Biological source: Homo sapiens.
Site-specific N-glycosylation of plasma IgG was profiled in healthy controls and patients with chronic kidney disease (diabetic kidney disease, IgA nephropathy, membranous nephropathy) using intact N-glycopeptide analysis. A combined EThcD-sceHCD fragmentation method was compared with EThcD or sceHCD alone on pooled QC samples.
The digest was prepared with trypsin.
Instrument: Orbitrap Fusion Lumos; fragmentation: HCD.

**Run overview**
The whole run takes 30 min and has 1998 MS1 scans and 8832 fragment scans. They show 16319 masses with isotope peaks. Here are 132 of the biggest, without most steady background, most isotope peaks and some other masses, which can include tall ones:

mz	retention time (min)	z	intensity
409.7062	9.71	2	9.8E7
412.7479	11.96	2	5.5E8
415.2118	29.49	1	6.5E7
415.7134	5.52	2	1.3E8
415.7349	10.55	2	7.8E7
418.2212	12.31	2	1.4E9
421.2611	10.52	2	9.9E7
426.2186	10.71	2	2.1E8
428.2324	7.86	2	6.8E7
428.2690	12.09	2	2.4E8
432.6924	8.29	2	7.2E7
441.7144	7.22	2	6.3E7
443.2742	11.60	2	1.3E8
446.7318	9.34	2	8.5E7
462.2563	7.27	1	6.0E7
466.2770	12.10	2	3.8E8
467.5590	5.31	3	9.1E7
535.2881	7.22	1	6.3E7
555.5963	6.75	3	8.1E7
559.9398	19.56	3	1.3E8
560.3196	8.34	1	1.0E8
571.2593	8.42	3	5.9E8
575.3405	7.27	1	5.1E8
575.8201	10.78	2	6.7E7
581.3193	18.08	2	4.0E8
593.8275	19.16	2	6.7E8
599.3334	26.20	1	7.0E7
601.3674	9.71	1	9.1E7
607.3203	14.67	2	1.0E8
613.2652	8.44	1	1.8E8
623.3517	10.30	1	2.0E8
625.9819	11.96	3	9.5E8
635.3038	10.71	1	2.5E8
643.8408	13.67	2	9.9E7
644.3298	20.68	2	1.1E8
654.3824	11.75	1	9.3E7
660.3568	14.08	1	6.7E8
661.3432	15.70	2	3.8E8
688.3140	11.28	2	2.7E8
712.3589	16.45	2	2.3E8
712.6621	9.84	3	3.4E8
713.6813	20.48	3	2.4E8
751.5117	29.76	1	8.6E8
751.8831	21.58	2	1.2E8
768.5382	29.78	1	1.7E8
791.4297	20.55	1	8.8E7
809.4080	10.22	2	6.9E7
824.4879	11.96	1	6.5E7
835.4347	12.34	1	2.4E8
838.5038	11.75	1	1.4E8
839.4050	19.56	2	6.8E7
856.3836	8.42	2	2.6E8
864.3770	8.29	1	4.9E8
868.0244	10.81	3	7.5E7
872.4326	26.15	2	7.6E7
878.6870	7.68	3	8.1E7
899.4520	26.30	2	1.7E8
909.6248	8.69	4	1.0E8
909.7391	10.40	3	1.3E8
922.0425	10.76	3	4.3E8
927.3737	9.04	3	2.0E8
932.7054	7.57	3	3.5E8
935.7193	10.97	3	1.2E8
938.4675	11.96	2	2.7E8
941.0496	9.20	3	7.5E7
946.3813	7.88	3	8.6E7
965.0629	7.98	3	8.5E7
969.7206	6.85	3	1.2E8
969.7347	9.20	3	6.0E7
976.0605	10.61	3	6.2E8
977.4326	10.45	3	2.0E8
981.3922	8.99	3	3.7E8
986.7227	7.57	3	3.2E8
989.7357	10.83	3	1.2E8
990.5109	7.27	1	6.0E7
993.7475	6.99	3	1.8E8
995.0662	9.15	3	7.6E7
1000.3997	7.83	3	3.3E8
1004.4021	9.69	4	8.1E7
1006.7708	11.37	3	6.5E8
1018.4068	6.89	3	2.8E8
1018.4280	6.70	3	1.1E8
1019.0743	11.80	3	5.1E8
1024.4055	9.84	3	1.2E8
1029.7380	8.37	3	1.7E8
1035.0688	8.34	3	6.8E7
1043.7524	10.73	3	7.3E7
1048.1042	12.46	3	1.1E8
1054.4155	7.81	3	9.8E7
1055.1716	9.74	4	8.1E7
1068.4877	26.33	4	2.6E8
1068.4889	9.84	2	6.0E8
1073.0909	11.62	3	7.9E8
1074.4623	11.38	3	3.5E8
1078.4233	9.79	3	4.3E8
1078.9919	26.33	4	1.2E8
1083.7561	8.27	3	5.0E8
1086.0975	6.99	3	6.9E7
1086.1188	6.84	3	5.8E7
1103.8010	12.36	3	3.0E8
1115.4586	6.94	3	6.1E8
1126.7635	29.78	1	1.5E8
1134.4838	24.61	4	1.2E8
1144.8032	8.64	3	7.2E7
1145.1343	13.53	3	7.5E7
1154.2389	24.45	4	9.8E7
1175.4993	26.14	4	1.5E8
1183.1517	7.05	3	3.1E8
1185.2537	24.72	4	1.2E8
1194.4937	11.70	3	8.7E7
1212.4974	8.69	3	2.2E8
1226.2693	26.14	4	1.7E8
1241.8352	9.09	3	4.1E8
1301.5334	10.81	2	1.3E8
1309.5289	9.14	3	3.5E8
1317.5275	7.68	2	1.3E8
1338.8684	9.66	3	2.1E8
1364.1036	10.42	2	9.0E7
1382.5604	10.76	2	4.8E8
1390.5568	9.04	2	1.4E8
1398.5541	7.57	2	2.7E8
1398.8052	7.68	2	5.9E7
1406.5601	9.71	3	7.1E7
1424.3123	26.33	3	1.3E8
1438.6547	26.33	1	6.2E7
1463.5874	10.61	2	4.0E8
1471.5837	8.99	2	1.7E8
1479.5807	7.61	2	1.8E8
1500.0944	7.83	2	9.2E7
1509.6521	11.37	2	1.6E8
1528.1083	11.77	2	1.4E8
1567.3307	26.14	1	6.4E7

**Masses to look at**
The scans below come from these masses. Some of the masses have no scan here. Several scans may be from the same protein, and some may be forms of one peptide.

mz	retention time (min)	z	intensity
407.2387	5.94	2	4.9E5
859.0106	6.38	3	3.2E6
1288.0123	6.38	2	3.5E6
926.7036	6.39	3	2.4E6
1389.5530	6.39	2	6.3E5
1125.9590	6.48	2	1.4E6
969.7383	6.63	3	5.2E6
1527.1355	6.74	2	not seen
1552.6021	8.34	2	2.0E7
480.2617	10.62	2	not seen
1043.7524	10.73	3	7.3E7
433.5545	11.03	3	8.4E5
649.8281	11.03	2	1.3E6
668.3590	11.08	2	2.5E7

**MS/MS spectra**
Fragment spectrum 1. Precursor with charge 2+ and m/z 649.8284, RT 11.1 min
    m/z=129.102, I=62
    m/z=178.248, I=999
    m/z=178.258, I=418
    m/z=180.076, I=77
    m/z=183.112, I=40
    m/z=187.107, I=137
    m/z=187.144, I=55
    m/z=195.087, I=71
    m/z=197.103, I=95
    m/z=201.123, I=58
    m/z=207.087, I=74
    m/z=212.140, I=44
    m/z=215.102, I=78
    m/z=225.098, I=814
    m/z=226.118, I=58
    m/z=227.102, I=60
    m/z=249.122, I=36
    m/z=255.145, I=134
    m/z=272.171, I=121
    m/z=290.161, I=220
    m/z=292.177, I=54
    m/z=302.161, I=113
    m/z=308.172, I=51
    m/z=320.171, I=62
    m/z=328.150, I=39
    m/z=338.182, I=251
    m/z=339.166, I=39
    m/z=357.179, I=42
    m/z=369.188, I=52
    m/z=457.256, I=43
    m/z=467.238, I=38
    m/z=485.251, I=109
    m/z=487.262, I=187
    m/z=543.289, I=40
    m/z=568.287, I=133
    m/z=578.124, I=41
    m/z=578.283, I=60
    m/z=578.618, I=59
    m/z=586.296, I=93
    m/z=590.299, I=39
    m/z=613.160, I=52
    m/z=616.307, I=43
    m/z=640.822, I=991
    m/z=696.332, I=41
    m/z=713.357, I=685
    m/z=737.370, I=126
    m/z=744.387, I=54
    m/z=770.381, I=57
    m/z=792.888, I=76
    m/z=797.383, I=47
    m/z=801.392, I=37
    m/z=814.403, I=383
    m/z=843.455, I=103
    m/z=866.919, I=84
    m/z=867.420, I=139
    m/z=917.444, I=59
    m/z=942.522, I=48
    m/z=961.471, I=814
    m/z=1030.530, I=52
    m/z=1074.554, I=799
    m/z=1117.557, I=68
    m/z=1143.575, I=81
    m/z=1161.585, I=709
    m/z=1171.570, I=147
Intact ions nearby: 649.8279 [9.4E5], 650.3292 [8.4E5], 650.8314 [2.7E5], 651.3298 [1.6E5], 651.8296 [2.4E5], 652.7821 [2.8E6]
Likeliest peptide: HSIFTPETNPR
Est. probability: 0.99
From: Plasminogen (PLG, P00747)
Ion assignments:
272.171 → y2
487.262 → y4
616.307 → y5
713.357 → y6
357.179 → y6++
814.403 → y7
961.471 → y8
1074.554 → y9
1161.585 → y10
225.098 → b2
338.182 → b3
485.251 → b4
586.296 → b5
255.145 → y2-NH3
369.188 → y3-NH3
696.332 → y6-NH3
797.383 → y7-NH3
1143.575 → y10-H2O
207.087 → b2-H2O
320.171 → b3-H2O
467.238 → b4-H2O
568.287 → b5-H2O
197.103 → a2
457.256 → a4
640.822 → precursor-H2O++
183.112 → internal SI-H2O
201.123 → internal SI
227.102 → internal PE
249.122 → internal FT
328.150 → internal TPE

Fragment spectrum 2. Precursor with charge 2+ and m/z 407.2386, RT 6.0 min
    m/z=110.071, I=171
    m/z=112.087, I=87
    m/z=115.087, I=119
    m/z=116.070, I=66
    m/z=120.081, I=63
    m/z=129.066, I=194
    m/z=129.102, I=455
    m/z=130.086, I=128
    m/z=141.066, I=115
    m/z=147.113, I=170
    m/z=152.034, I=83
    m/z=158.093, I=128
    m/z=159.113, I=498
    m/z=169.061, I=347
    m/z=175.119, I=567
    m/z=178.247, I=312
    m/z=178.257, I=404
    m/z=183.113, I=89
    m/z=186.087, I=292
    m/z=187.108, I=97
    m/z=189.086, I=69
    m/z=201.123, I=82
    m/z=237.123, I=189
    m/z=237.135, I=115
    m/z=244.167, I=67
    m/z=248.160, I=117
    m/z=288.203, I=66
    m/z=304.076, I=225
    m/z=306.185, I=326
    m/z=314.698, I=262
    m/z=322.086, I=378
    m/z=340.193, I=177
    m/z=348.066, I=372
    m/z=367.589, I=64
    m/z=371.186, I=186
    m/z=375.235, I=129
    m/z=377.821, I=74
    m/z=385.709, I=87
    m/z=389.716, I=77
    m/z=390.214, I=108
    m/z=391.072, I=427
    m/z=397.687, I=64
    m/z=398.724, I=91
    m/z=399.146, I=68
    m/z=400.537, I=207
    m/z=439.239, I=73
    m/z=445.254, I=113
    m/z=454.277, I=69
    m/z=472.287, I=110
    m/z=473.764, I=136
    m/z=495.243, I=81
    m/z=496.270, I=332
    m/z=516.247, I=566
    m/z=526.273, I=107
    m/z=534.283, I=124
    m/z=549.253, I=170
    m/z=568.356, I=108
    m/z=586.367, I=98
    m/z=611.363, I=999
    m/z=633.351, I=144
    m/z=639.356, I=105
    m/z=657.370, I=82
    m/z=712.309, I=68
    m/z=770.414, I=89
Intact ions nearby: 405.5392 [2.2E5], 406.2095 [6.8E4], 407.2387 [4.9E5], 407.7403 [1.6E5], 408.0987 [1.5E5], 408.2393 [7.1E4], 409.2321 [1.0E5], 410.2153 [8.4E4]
Likeliest peptide: no reliable match

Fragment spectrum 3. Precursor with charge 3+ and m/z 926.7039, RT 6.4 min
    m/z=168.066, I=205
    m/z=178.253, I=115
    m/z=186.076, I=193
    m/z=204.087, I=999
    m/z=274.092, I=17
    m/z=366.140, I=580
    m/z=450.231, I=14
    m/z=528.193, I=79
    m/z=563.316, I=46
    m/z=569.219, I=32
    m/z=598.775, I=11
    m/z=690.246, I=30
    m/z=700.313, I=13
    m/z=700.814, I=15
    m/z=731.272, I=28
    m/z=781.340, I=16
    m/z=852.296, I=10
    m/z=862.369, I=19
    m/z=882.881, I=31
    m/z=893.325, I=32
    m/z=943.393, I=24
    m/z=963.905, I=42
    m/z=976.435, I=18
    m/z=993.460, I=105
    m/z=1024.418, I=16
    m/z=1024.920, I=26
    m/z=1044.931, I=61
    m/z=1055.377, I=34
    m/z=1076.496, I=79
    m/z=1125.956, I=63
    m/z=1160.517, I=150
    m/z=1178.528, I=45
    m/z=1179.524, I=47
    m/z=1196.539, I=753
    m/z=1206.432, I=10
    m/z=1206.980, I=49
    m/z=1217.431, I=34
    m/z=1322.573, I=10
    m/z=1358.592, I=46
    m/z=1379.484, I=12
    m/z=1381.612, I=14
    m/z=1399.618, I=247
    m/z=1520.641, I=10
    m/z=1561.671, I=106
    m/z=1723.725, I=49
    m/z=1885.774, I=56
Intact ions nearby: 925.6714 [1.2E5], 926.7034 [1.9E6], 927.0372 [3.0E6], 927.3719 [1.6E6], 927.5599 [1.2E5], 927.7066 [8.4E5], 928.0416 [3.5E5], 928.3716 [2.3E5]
Likeliest peptide: N[Glycan:HexNAc4Hex6]NSDISSTR
Est. probability: 0.90
From: Immunoglobulin heavy constant mu (IGHM, P01871)
Ion assignments:
450.231 → y4
563.316 → y5
168.066 → HexNAc-2H2O oxonium
186.076 → HexNAc-H2O oxonium
204.087 → HexNAc oxonium
366.140 → HexHexNAc oxonium
528.193 → Hex2HexNAc oxonium
598.775 → Y1++
700.313 → Y2++
781.340 → Y3++
862.369 → Y4++
943.393 → Y5++
993.460 → Y0
1196.539 → Y1
1399.618 → Y2
1561.671 → Y3
1723.725 → Y4
1885.774 → Y5
700.814 → Y2++ isotope

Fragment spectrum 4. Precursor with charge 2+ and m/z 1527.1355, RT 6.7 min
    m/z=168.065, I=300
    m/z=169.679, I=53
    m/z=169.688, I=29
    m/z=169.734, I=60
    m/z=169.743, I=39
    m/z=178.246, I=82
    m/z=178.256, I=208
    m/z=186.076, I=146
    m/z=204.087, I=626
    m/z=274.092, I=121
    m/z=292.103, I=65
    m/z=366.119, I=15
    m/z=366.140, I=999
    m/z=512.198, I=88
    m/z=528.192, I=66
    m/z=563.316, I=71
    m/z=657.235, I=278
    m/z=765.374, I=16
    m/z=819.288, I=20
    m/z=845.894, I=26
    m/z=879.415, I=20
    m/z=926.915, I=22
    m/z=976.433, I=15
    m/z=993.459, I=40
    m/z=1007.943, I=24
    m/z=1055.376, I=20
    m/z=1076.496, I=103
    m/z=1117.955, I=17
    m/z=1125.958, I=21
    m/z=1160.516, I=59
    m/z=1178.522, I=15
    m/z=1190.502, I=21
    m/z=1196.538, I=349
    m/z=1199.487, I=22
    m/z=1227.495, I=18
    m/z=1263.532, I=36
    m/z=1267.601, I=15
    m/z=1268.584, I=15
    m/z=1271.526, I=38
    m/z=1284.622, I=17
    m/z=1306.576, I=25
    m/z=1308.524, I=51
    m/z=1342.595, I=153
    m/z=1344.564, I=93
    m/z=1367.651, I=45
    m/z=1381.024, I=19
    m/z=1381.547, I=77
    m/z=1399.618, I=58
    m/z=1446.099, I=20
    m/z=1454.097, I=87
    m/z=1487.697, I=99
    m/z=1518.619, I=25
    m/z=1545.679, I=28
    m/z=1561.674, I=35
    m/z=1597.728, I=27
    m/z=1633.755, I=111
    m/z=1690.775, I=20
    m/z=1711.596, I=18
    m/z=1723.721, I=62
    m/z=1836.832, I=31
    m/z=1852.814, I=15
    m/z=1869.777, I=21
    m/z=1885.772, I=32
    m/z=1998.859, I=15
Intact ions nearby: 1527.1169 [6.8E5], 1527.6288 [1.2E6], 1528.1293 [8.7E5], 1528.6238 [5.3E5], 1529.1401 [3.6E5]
Likeliest peptide: YKNNSDISSTR with an N-glycan of about 1769 Da, composition not settled
Est. probability: 0.90
From: Immunoglobulin heavy constant mu (IGHM, P01871)
Ion assignments:
563.316 → y5
765.374 → y7
879.415 → y8
993.459 → y9
976.433 → y9-NH3
168.065 → HexNAc-2H2O oxonium
186.076 → HexNAc-H2O oxonium
204.087 → HexNAc oxonium
366.140 → HexHexNAc oxonium
512.198 → HexHexNAcFuc oxonium
528.192 → Hex2HexNAc oxonium
845.894 → Y2++
926.915 → Y3++
1007.943 → Y4++
1284.622 → Y0
1487.697 → Y1
1633.755 → Y1+Fuc
1690.775 → Y2
1836.832 → Y2+Fuc
1852.814 → Y3

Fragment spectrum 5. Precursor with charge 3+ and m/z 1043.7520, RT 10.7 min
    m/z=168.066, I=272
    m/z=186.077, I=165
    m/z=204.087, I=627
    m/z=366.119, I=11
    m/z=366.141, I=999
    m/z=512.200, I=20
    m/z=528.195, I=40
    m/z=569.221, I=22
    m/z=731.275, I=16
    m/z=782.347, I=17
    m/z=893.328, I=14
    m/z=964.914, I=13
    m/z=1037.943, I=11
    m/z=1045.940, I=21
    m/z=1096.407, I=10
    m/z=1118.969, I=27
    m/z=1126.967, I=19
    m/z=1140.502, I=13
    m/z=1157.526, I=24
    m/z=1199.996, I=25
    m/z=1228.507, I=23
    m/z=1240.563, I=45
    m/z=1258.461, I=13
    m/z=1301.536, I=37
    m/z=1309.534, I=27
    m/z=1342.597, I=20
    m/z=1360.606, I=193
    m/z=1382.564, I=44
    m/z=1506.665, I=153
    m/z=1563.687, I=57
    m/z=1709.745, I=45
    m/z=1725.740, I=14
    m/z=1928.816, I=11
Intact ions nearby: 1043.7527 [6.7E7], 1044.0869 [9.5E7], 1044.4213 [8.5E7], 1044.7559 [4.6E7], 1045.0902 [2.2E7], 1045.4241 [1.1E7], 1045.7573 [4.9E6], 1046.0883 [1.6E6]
Likeliest peptide: unidentified

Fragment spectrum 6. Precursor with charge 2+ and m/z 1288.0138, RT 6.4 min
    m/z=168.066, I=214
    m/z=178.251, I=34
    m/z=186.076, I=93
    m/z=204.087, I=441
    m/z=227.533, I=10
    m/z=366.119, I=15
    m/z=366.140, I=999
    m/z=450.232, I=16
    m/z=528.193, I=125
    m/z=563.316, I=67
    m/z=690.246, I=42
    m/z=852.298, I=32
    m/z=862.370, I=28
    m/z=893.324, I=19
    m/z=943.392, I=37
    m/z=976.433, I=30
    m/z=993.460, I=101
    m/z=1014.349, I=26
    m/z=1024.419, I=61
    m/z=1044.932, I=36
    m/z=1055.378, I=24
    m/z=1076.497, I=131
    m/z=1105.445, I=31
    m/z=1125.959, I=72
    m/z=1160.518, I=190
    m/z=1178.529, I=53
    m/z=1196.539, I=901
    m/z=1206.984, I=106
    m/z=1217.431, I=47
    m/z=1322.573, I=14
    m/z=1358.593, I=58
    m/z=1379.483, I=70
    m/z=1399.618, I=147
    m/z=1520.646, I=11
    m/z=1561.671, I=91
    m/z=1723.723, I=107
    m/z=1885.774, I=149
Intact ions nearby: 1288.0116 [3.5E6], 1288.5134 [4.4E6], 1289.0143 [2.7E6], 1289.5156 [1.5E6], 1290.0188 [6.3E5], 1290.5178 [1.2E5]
Likeliest peptide: N[Glycan:HexNAc3Hex6]NSDISSTR
Est. probability: 0.90
From: Immunoglobulin heavy constant mu (IGHM, P01871)
Ion assignments:
450.232 → y4
563.316 → y5
168.066 → HexNAc-2H2O oxonium
186.076 → HexNAc-H2O oxonium
204.087 → HexNAc oxonium
366.140 → HexHexNAc oxonium
528.193 → Hex2HexNAc oxonium
862.370 → Y4++
943.392 → Y5++
993.460 → Y0
1196.539 → Y1
1399.618 → Y2
1561.671 → Y3
1723.723 → Y4
1885.774 → Y5

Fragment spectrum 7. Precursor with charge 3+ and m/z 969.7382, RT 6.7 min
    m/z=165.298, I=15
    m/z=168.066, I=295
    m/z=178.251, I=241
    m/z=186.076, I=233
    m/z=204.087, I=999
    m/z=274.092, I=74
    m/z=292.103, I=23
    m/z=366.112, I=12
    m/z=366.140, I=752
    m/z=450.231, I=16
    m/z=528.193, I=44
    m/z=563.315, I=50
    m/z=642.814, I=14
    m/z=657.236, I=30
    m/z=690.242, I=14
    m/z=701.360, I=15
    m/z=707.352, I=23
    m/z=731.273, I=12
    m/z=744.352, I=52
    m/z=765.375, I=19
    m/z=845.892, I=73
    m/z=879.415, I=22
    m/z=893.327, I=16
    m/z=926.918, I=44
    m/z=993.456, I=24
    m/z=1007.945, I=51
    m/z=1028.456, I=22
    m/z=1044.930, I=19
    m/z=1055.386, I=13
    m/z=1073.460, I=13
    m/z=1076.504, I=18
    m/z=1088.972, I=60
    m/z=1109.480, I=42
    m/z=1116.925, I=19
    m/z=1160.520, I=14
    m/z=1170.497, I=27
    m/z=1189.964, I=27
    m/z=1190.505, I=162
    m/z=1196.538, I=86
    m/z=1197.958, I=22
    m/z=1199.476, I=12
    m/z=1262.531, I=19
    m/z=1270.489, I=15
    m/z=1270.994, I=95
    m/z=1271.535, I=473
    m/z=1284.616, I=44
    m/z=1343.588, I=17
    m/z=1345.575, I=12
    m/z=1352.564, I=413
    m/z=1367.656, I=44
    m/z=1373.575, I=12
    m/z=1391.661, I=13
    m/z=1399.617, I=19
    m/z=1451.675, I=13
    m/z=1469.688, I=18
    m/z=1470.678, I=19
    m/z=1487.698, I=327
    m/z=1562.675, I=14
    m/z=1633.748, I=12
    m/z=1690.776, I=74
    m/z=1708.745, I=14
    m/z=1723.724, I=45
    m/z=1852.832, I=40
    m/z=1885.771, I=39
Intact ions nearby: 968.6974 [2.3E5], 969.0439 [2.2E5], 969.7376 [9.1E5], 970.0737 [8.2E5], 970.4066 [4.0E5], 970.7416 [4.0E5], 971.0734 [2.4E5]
Likeliest peptide: YKNNSDISSTR plus an N-glycan near 1623 Da; its composition is open
Est. probability: 0.90
From: Immunoglobulin heavy constant mu (IGHM, P01871)
Ion assignments:
450.231 → y4
563.315 → y5
765.375 → y7
879.415 → y8
993.456 → y9
168.066 → HexNAc-2H2O oxonium
186.076 → HexNAc-H2O oxonium
204.087 → HexNAc oxonium
366.140 → HexHexNAc oxonium
528.193 → Hex2HexNAc oxonium
642.814 → Y0++
744.352 → Y1++
845.892 → Y2++
926.918 → Y3++
1007.945 → Y4++
1088.972 → Y5++
1284.616 → Y0
1487.698 → Y1
1690.776 → Y2
1852.832 → Y3

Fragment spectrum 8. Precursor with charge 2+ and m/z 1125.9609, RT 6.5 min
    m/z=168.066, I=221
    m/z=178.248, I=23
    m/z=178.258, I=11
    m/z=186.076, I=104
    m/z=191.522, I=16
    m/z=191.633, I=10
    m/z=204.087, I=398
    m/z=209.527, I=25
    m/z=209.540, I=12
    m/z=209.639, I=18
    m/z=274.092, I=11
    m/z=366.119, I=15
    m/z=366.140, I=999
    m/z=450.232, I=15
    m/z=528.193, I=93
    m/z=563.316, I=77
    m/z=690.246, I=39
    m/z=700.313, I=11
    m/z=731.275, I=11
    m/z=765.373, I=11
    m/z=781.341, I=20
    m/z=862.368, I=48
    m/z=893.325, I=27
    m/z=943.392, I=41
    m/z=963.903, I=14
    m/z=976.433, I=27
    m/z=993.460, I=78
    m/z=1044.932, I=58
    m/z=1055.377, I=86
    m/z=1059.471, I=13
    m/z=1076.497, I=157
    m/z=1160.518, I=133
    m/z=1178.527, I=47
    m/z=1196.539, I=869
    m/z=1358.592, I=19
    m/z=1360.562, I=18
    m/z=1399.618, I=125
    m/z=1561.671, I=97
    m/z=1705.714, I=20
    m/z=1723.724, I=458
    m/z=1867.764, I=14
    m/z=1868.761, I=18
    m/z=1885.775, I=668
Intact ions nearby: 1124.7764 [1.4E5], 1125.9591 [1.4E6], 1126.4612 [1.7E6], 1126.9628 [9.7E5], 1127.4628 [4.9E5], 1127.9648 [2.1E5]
Likeliest peptide: N[Glycan:HexNAc3Hex4]NSDISSTR
Est. probability: 0.90
From: Immunoglobulin heavy constant mu (IGHM, P01871)
Ion assignments:
450.232 → y4
563.316 → y5
765.373 → y7
168.066 → HexNAc-2H2O oxonium
186.076 → HexNAc-H2O oxonium
204.087 → HexNAc oxonium
366.140 → HexHexNAc oxonium
528.193 → Hex2HexNAc oxonium
700.313 → Y2++
781.341 → Y3++
862.368 → Y4++
943.392 → Y5++
993.460 → Y0
1196.539 → Y1
1399.618 → Y2
1561.671 → Y3
1723.724 → Y4
1885.775 → Y5

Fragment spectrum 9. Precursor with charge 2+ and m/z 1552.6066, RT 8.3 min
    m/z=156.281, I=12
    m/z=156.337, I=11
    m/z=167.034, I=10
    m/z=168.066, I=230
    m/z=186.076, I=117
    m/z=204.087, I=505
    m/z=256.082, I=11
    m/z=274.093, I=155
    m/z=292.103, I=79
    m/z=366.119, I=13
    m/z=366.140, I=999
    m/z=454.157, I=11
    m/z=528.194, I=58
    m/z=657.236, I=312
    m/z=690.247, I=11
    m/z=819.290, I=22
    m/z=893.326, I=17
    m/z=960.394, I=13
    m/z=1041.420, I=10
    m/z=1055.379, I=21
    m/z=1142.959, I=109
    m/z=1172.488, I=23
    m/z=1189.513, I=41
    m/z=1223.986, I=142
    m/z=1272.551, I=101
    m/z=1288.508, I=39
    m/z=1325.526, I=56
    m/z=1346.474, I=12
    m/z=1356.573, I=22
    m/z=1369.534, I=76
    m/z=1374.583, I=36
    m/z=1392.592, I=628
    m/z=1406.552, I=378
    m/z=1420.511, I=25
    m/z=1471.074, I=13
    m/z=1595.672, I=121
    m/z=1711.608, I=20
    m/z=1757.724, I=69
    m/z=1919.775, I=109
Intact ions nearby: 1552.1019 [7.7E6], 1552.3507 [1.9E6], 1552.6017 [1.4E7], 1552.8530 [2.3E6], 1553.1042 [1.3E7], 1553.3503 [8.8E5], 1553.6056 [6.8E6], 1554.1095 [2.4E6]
Likeliest peptide: no peptide assigned

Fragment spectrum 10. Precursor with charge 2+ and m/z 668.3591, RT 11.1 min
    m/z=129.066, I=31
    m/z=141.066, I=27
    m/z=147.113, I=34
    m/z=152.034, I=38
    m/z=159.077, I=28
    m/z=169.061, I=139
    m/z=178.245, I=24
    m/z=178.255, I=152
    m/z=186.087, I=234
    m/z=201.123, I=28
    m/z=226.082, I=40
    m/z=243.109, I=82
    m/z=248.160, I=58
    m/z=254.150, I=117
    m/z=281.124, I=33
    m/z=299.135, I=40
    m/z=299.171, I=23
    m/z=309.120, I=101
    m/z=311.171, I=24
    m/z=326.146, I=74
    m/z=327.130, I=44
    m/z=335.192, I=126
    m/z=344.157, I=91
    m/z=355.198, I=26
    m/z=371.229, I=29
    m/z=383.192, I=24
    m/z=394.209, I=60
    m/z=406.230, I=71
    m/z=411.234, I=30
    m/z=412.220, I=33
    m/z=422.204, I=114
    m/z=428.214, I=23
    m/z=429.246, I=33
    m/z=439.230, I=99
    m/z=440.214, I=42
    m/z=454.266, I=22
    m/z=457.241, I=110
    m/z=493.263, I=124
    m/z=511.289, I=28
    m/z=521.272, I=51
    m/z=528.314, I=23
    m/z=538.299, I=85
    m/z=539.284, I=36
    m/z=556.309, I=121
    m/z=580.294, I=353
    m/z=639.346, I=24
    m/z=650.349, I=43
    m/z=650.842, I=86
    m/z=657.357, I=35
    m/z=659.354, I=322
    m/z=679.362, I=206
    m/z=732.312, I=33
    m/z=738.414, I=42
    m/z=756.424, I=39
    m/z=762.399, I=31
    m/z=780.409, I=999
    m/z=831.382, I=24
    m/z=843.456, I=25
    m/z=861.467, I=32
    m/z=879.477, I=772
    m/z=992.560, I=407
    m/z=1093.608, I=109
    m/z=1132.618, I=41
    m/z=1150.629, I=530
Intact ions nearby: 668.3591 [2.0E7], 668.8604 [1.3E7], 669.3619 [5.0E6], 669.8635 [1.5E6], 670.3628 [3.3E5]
Likeliest peptide: GQGTLVTVSSASTK
Est. probability: 0.99
From: Immunoglobulin gamma-1 heavy chain (P0DOX5)
Ion assignments:
147.113 → y1
248.160 → y2
335.192 → y3
406.230 → y4
493.263 → y5
580.294 → y6
679.362 → y7
780.409 → y8
879.477 → y9
992.560 → y10
1093.608 → y11
1150.629 → y12
186.087 → b2
243.109 → b3
344.157 → b4
457.241 → b5
556.309 → b6
657.357 → b7
756.424 → b8
843.456 → b9
762.399 → y8-H2O
861.467 → y9-H2O
1132.618 → y12-H2O
169.061 → b2-NH3
226.082 → b3-NH3
326.146 → b4-H2O
327.130 → b4-NH3
439.230 → b5-H2O
440.214 → b5-NH3
538.299 → b6-H2O
539.284 → b6-NH3
639.346 → b7-H2O
738.414 → b8-H2O
429.246 → a5
528.314 → a6
659.354 → precursor-H2O++
141.066 → internal GT-H2O
159.077 → internal GT
201.123 → internal VT
371.229 → internal GTLV

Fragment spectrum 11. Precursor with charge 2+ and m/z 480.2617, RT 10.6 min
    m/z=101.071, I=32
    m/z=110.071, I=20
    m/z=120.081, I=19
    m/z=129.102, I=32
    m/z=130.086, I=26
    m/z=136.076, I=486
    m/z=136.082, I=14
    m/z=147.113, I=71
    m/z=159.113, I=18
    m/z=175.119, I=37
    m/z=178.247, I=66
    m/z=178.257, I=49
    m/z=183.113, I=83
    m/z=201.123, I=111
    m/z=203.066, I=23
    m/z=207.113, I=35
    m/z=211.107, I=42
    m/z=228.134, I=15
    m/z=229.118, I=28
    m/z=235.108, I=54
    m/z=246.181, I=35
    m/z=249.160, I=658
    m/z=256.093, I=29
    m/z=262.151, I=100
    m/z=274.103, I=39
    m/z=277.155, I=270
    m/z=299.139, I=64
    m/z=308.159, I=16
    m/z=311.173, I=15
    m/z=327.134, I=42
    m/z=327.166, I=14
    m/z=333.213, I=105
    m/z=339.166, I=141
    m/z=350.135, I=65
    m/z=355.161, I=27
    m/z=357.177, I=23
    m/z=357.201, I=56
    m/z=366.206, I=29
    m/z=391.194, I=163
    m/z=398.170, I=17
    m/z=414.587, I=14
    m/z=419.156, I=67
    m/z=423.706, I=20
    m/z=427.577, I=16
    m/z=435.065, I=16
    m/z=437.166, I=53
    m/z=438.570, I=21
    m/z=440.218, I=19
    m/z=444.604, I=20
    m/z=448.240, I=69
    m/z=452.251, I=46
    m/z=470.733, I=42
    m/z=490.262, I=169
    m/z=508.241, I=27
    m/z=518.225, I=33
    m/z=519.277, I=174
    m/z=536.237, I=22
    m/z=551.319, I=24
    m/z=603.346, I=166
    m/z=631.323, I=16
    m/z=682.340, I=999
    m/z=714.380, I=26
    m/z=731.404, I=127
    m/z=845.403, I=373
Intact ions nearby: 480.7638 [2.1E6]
Likeliest peptide: EVQIEVSR
Est. probability: 0.70
Ion assignments:
175.119 → y1
262.151 → y2
490.262 → y4
603.346 → y5
731.404 → y6
366.206 → y6++
229.118 → b2
357.177 → b3
714.380 → y6-NH3
357.201 → y6-H2O++
211.107 → b2-H2O
339.166 → b3-H2O
452.251 → b4-H2O
201.123 → a2
101.071 → immonium Q

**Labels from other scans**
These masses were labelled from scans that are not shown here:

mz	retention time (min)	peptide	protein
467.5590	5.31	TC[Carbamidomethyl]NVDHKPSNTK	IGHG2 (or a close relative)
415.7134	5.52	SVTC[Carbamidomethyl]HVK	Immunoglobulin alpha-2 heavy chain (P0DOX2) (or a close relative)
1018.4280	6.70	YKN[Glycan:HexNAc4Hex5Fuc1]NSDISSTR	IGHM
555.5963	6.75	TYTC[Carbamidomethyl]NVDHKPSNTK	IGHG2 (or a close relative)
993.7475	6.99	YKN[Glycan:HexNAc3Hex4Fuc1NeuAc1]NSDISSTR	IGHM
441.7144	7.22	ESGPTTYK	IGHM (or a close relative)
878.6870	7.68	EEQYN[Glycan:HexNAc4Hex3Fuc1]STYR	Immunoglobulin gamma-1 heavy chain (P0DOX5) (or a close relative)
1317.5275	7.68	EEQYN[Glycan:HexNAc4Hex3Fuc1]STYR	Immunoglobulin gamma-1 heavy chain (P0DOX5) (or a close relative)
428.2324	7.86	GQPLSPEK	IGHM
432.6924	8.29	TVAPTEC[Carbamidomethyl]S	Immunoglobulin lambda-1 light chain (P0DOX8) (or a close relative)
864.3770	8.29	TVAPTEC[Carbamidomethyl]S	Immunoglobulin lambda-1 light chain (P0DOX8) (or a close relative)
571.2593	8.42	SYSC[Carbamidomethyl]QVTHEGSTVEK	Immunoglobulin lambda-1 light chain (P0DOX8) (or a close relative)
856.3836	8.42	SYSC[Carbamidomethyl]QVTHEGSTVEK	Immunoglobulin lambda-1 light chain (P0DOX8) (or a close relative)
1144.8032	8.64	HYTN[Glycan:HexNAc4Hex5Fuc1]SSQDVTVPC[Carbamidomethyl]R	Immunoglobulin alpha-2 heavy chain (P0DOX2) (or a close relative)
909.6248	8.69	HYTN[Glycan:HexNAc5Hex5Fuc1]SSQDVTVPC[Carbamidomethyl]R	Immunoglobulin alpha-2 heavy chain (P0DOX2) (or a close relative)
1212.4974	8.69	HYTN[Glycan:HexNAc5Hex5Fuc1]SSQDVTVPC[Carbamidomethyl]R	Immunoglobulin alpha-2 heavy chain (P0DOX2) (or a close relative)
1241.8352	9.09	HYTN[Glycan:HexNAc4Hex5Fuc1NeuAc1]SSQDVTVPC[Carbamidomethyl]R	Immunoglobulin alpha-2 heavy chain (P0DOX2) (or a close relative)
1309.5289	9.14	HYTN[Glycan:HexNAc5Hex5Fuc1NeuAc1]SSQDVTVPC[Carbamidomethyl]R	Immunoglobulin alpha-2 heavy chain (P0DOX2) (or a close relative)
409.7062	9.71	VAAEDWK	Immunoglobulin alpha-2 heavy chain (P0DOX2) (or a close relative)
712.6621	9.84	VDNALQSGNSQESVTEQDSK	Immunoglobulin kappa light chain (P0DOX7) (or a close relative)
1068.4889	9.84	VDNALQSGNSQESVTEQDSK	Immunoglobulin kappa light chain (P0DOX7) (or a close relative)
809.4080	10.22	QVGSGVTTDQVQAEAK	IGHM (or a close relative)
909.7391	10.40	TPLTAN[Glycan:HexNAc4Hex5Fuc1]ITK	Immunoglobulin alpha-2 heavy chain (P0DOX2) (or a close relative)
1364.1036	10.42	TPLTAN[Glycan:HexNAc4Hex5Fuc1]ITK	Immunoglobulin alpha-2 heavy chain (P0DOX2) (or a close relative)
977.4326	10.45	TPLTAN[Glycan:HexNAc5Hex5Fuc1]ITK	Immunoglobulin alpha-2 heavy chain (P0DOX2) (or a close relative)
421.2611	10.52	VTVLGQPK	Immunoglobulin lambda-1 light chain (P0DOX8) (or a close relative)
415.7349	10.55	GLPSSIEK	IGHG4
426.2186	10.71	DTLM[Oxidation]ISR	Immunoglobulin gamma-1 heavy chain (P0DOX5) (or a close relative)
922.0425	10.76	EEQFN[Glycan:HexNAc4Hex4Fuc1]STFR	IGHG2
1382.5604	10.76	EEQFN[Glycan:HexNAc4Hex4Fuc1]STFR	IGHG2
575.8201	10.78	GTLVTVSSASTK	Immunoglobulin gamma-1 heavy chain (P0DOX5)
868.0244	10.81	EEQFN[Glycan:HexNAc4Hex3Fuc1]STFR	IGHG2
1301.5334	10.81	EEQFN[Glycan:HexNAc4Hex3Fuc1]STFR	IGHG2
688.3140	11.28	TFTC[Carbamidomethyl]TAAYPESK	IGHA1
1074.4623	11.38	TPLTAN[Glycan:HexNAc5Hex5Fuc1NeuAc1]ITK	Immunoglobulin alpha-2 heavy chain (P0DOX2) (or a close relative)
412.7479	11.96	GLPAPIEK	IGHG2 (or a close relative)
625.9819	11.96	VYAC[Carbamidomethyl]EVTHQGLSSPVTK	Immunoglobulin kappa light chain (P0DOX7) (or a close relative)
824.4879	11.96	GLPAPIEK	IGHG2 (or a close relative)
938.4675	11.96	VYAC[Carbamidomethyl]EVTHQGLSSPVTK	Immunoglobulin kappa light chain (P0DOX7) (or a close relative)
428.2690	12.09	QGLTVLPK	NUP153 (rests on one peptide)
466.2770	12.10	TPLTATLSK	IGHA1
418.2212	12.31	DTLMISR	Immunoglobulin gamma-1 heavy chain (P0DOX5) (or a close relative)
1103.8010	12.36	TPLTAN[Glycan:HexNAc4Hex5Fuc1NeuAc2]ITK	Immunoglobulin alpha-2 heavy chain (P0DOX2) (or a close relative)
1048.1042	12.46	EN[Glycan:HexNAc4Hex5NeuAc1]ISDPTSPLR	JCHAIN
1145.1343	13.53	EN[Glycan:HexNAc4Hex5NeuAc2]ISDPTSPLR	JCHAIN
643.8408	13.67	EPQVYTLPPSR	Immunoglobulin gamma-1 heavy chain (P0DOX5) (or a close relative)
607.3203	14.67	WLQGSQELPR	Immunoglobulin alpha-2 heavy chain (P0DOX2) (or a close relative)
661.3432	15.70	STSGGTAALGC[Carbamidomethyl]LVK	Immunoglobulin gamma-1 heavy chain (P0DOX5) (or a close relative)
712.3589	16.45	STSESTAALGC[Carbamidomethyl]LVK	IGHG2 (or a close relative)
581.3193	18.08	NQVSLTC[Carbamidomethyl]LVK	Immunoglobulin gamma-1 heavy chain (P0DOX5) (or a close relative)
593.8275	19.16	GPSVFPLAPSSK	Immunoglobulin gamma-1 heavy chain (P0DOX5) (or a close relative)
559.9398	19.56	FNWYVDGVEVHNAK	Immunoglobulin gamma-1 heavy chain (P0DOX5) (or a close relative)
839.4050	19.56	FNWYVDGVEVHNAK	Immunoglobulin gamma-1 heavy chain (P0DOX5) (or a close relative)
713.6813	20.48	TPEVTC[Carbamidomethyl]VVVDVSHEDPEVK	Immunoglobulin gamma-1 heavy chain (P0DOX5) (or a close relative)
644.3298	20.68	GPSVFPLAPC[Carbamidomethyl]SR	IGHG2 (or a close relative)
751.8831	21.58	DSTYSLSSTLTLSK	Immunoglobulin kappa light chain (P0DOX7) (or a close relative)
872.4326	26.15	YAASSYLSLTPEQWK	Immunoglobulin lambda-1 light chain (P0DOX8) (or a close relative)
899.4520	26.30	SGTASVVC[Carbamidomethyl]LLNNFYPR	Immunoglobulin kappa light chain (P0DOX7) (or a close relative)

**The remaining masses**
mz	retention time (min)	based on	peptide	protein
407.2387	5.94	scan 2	no label	-
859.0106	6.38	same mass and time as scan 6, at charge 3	N[Glycan:HexNAc3Hex6]NSDISSTR	IGHM
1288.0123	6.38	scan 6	N[Glycan:HexNAc3Hex6]NSDISSTR	IGHM
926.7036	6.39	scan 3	N[Glycan:HexNAc4Hex6]NSDISSTR	IGHM
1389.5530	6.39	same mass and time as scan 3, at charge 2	N[Glycan:HexNAc4Hex6]NSDISSTR	IGHM
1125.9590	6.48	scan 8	N[Glycan:HexNAc3Hex4]NSDISSTR	IGHM
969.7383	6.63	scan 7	YKNNSDISSTR, glycosylated (about 1623 Da of glycan, composition uncertain)	IGHM
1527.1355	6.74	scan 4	YKNNSDISSTR, glycosylated (about 1769 Da of glycan, composition uncertain)	IGHM
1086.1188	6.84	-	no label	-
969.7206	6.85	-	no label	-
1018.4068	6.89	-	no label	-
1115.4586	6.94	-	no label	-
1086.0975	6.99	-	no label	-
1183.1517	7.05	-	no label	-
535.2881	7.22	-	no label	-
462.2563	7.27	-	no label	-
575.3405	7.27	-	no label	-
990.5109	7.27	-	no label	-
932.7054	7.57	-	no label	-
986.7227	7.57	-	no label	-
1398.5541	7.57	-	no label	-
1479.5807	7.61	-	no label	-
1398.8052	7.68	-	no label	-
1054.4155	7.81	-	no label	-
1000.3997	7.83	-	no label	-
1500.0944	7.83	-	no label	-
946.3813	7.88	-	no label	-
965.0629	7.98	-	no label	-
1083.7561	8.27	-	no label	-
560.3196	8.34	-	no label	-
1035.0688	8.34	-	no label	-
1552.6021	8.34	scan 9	no label	-
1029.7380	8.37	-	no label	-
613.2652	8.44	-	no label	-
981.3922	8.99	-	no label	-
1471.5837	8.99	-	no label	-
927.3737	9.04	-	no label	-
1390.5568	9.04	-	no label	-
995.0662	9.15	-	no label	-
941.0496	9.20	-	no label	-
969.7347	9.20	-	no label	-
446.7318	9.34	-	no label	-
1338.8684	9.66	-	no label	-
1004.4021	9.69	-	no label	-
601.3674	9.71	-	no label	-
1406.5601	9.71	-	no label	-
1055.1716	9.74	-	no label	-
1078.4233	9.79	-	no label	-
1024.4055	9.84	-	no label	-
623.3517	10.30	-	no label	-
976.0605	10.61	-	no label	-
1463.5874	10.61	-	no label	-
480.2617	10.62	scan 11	EVQIEVSR (uncertain)	-
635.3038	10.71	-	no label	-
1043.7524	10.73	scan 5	no label	-
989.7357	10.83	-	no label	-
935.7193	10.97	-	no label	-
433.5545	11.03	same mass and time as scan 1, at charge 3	HSIFTPETNPR	PLG
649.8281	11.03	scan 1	HSIFTPETNPR	PLG
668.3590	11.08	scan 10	GQGTLVTVSSASTK	Immunoglobulin gamma-1 heavy chain (P0DOX5)
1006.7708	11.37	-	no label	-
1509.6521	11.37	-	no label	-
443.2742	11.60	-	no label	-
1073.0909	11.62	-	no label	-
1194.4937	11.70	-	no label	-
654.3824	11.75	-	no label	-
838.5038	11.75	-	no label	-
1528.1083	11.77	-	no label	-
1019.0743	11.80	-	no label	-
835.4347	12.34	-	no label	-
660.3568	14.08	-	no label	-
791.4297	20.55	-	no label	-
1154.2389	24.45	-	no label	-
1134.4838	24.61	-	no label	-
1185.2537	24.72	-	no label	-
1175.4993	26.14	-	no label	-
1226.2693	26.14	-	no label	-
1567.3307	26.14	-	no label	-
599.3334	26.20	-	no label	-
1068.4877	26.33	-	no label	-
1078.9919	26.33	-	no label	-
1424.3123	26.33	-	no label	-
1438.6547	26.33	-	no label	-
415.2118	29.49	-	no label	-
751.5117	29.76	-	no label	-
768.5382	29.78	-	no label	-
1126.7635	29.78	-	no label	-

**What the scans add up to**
- Scans 3, 4, 6, 7 and 8: 2 peptides of Immunoglobulin heavy constant mu (IGHM, P01871). These scans cover residues 44-54 of its 474 residues.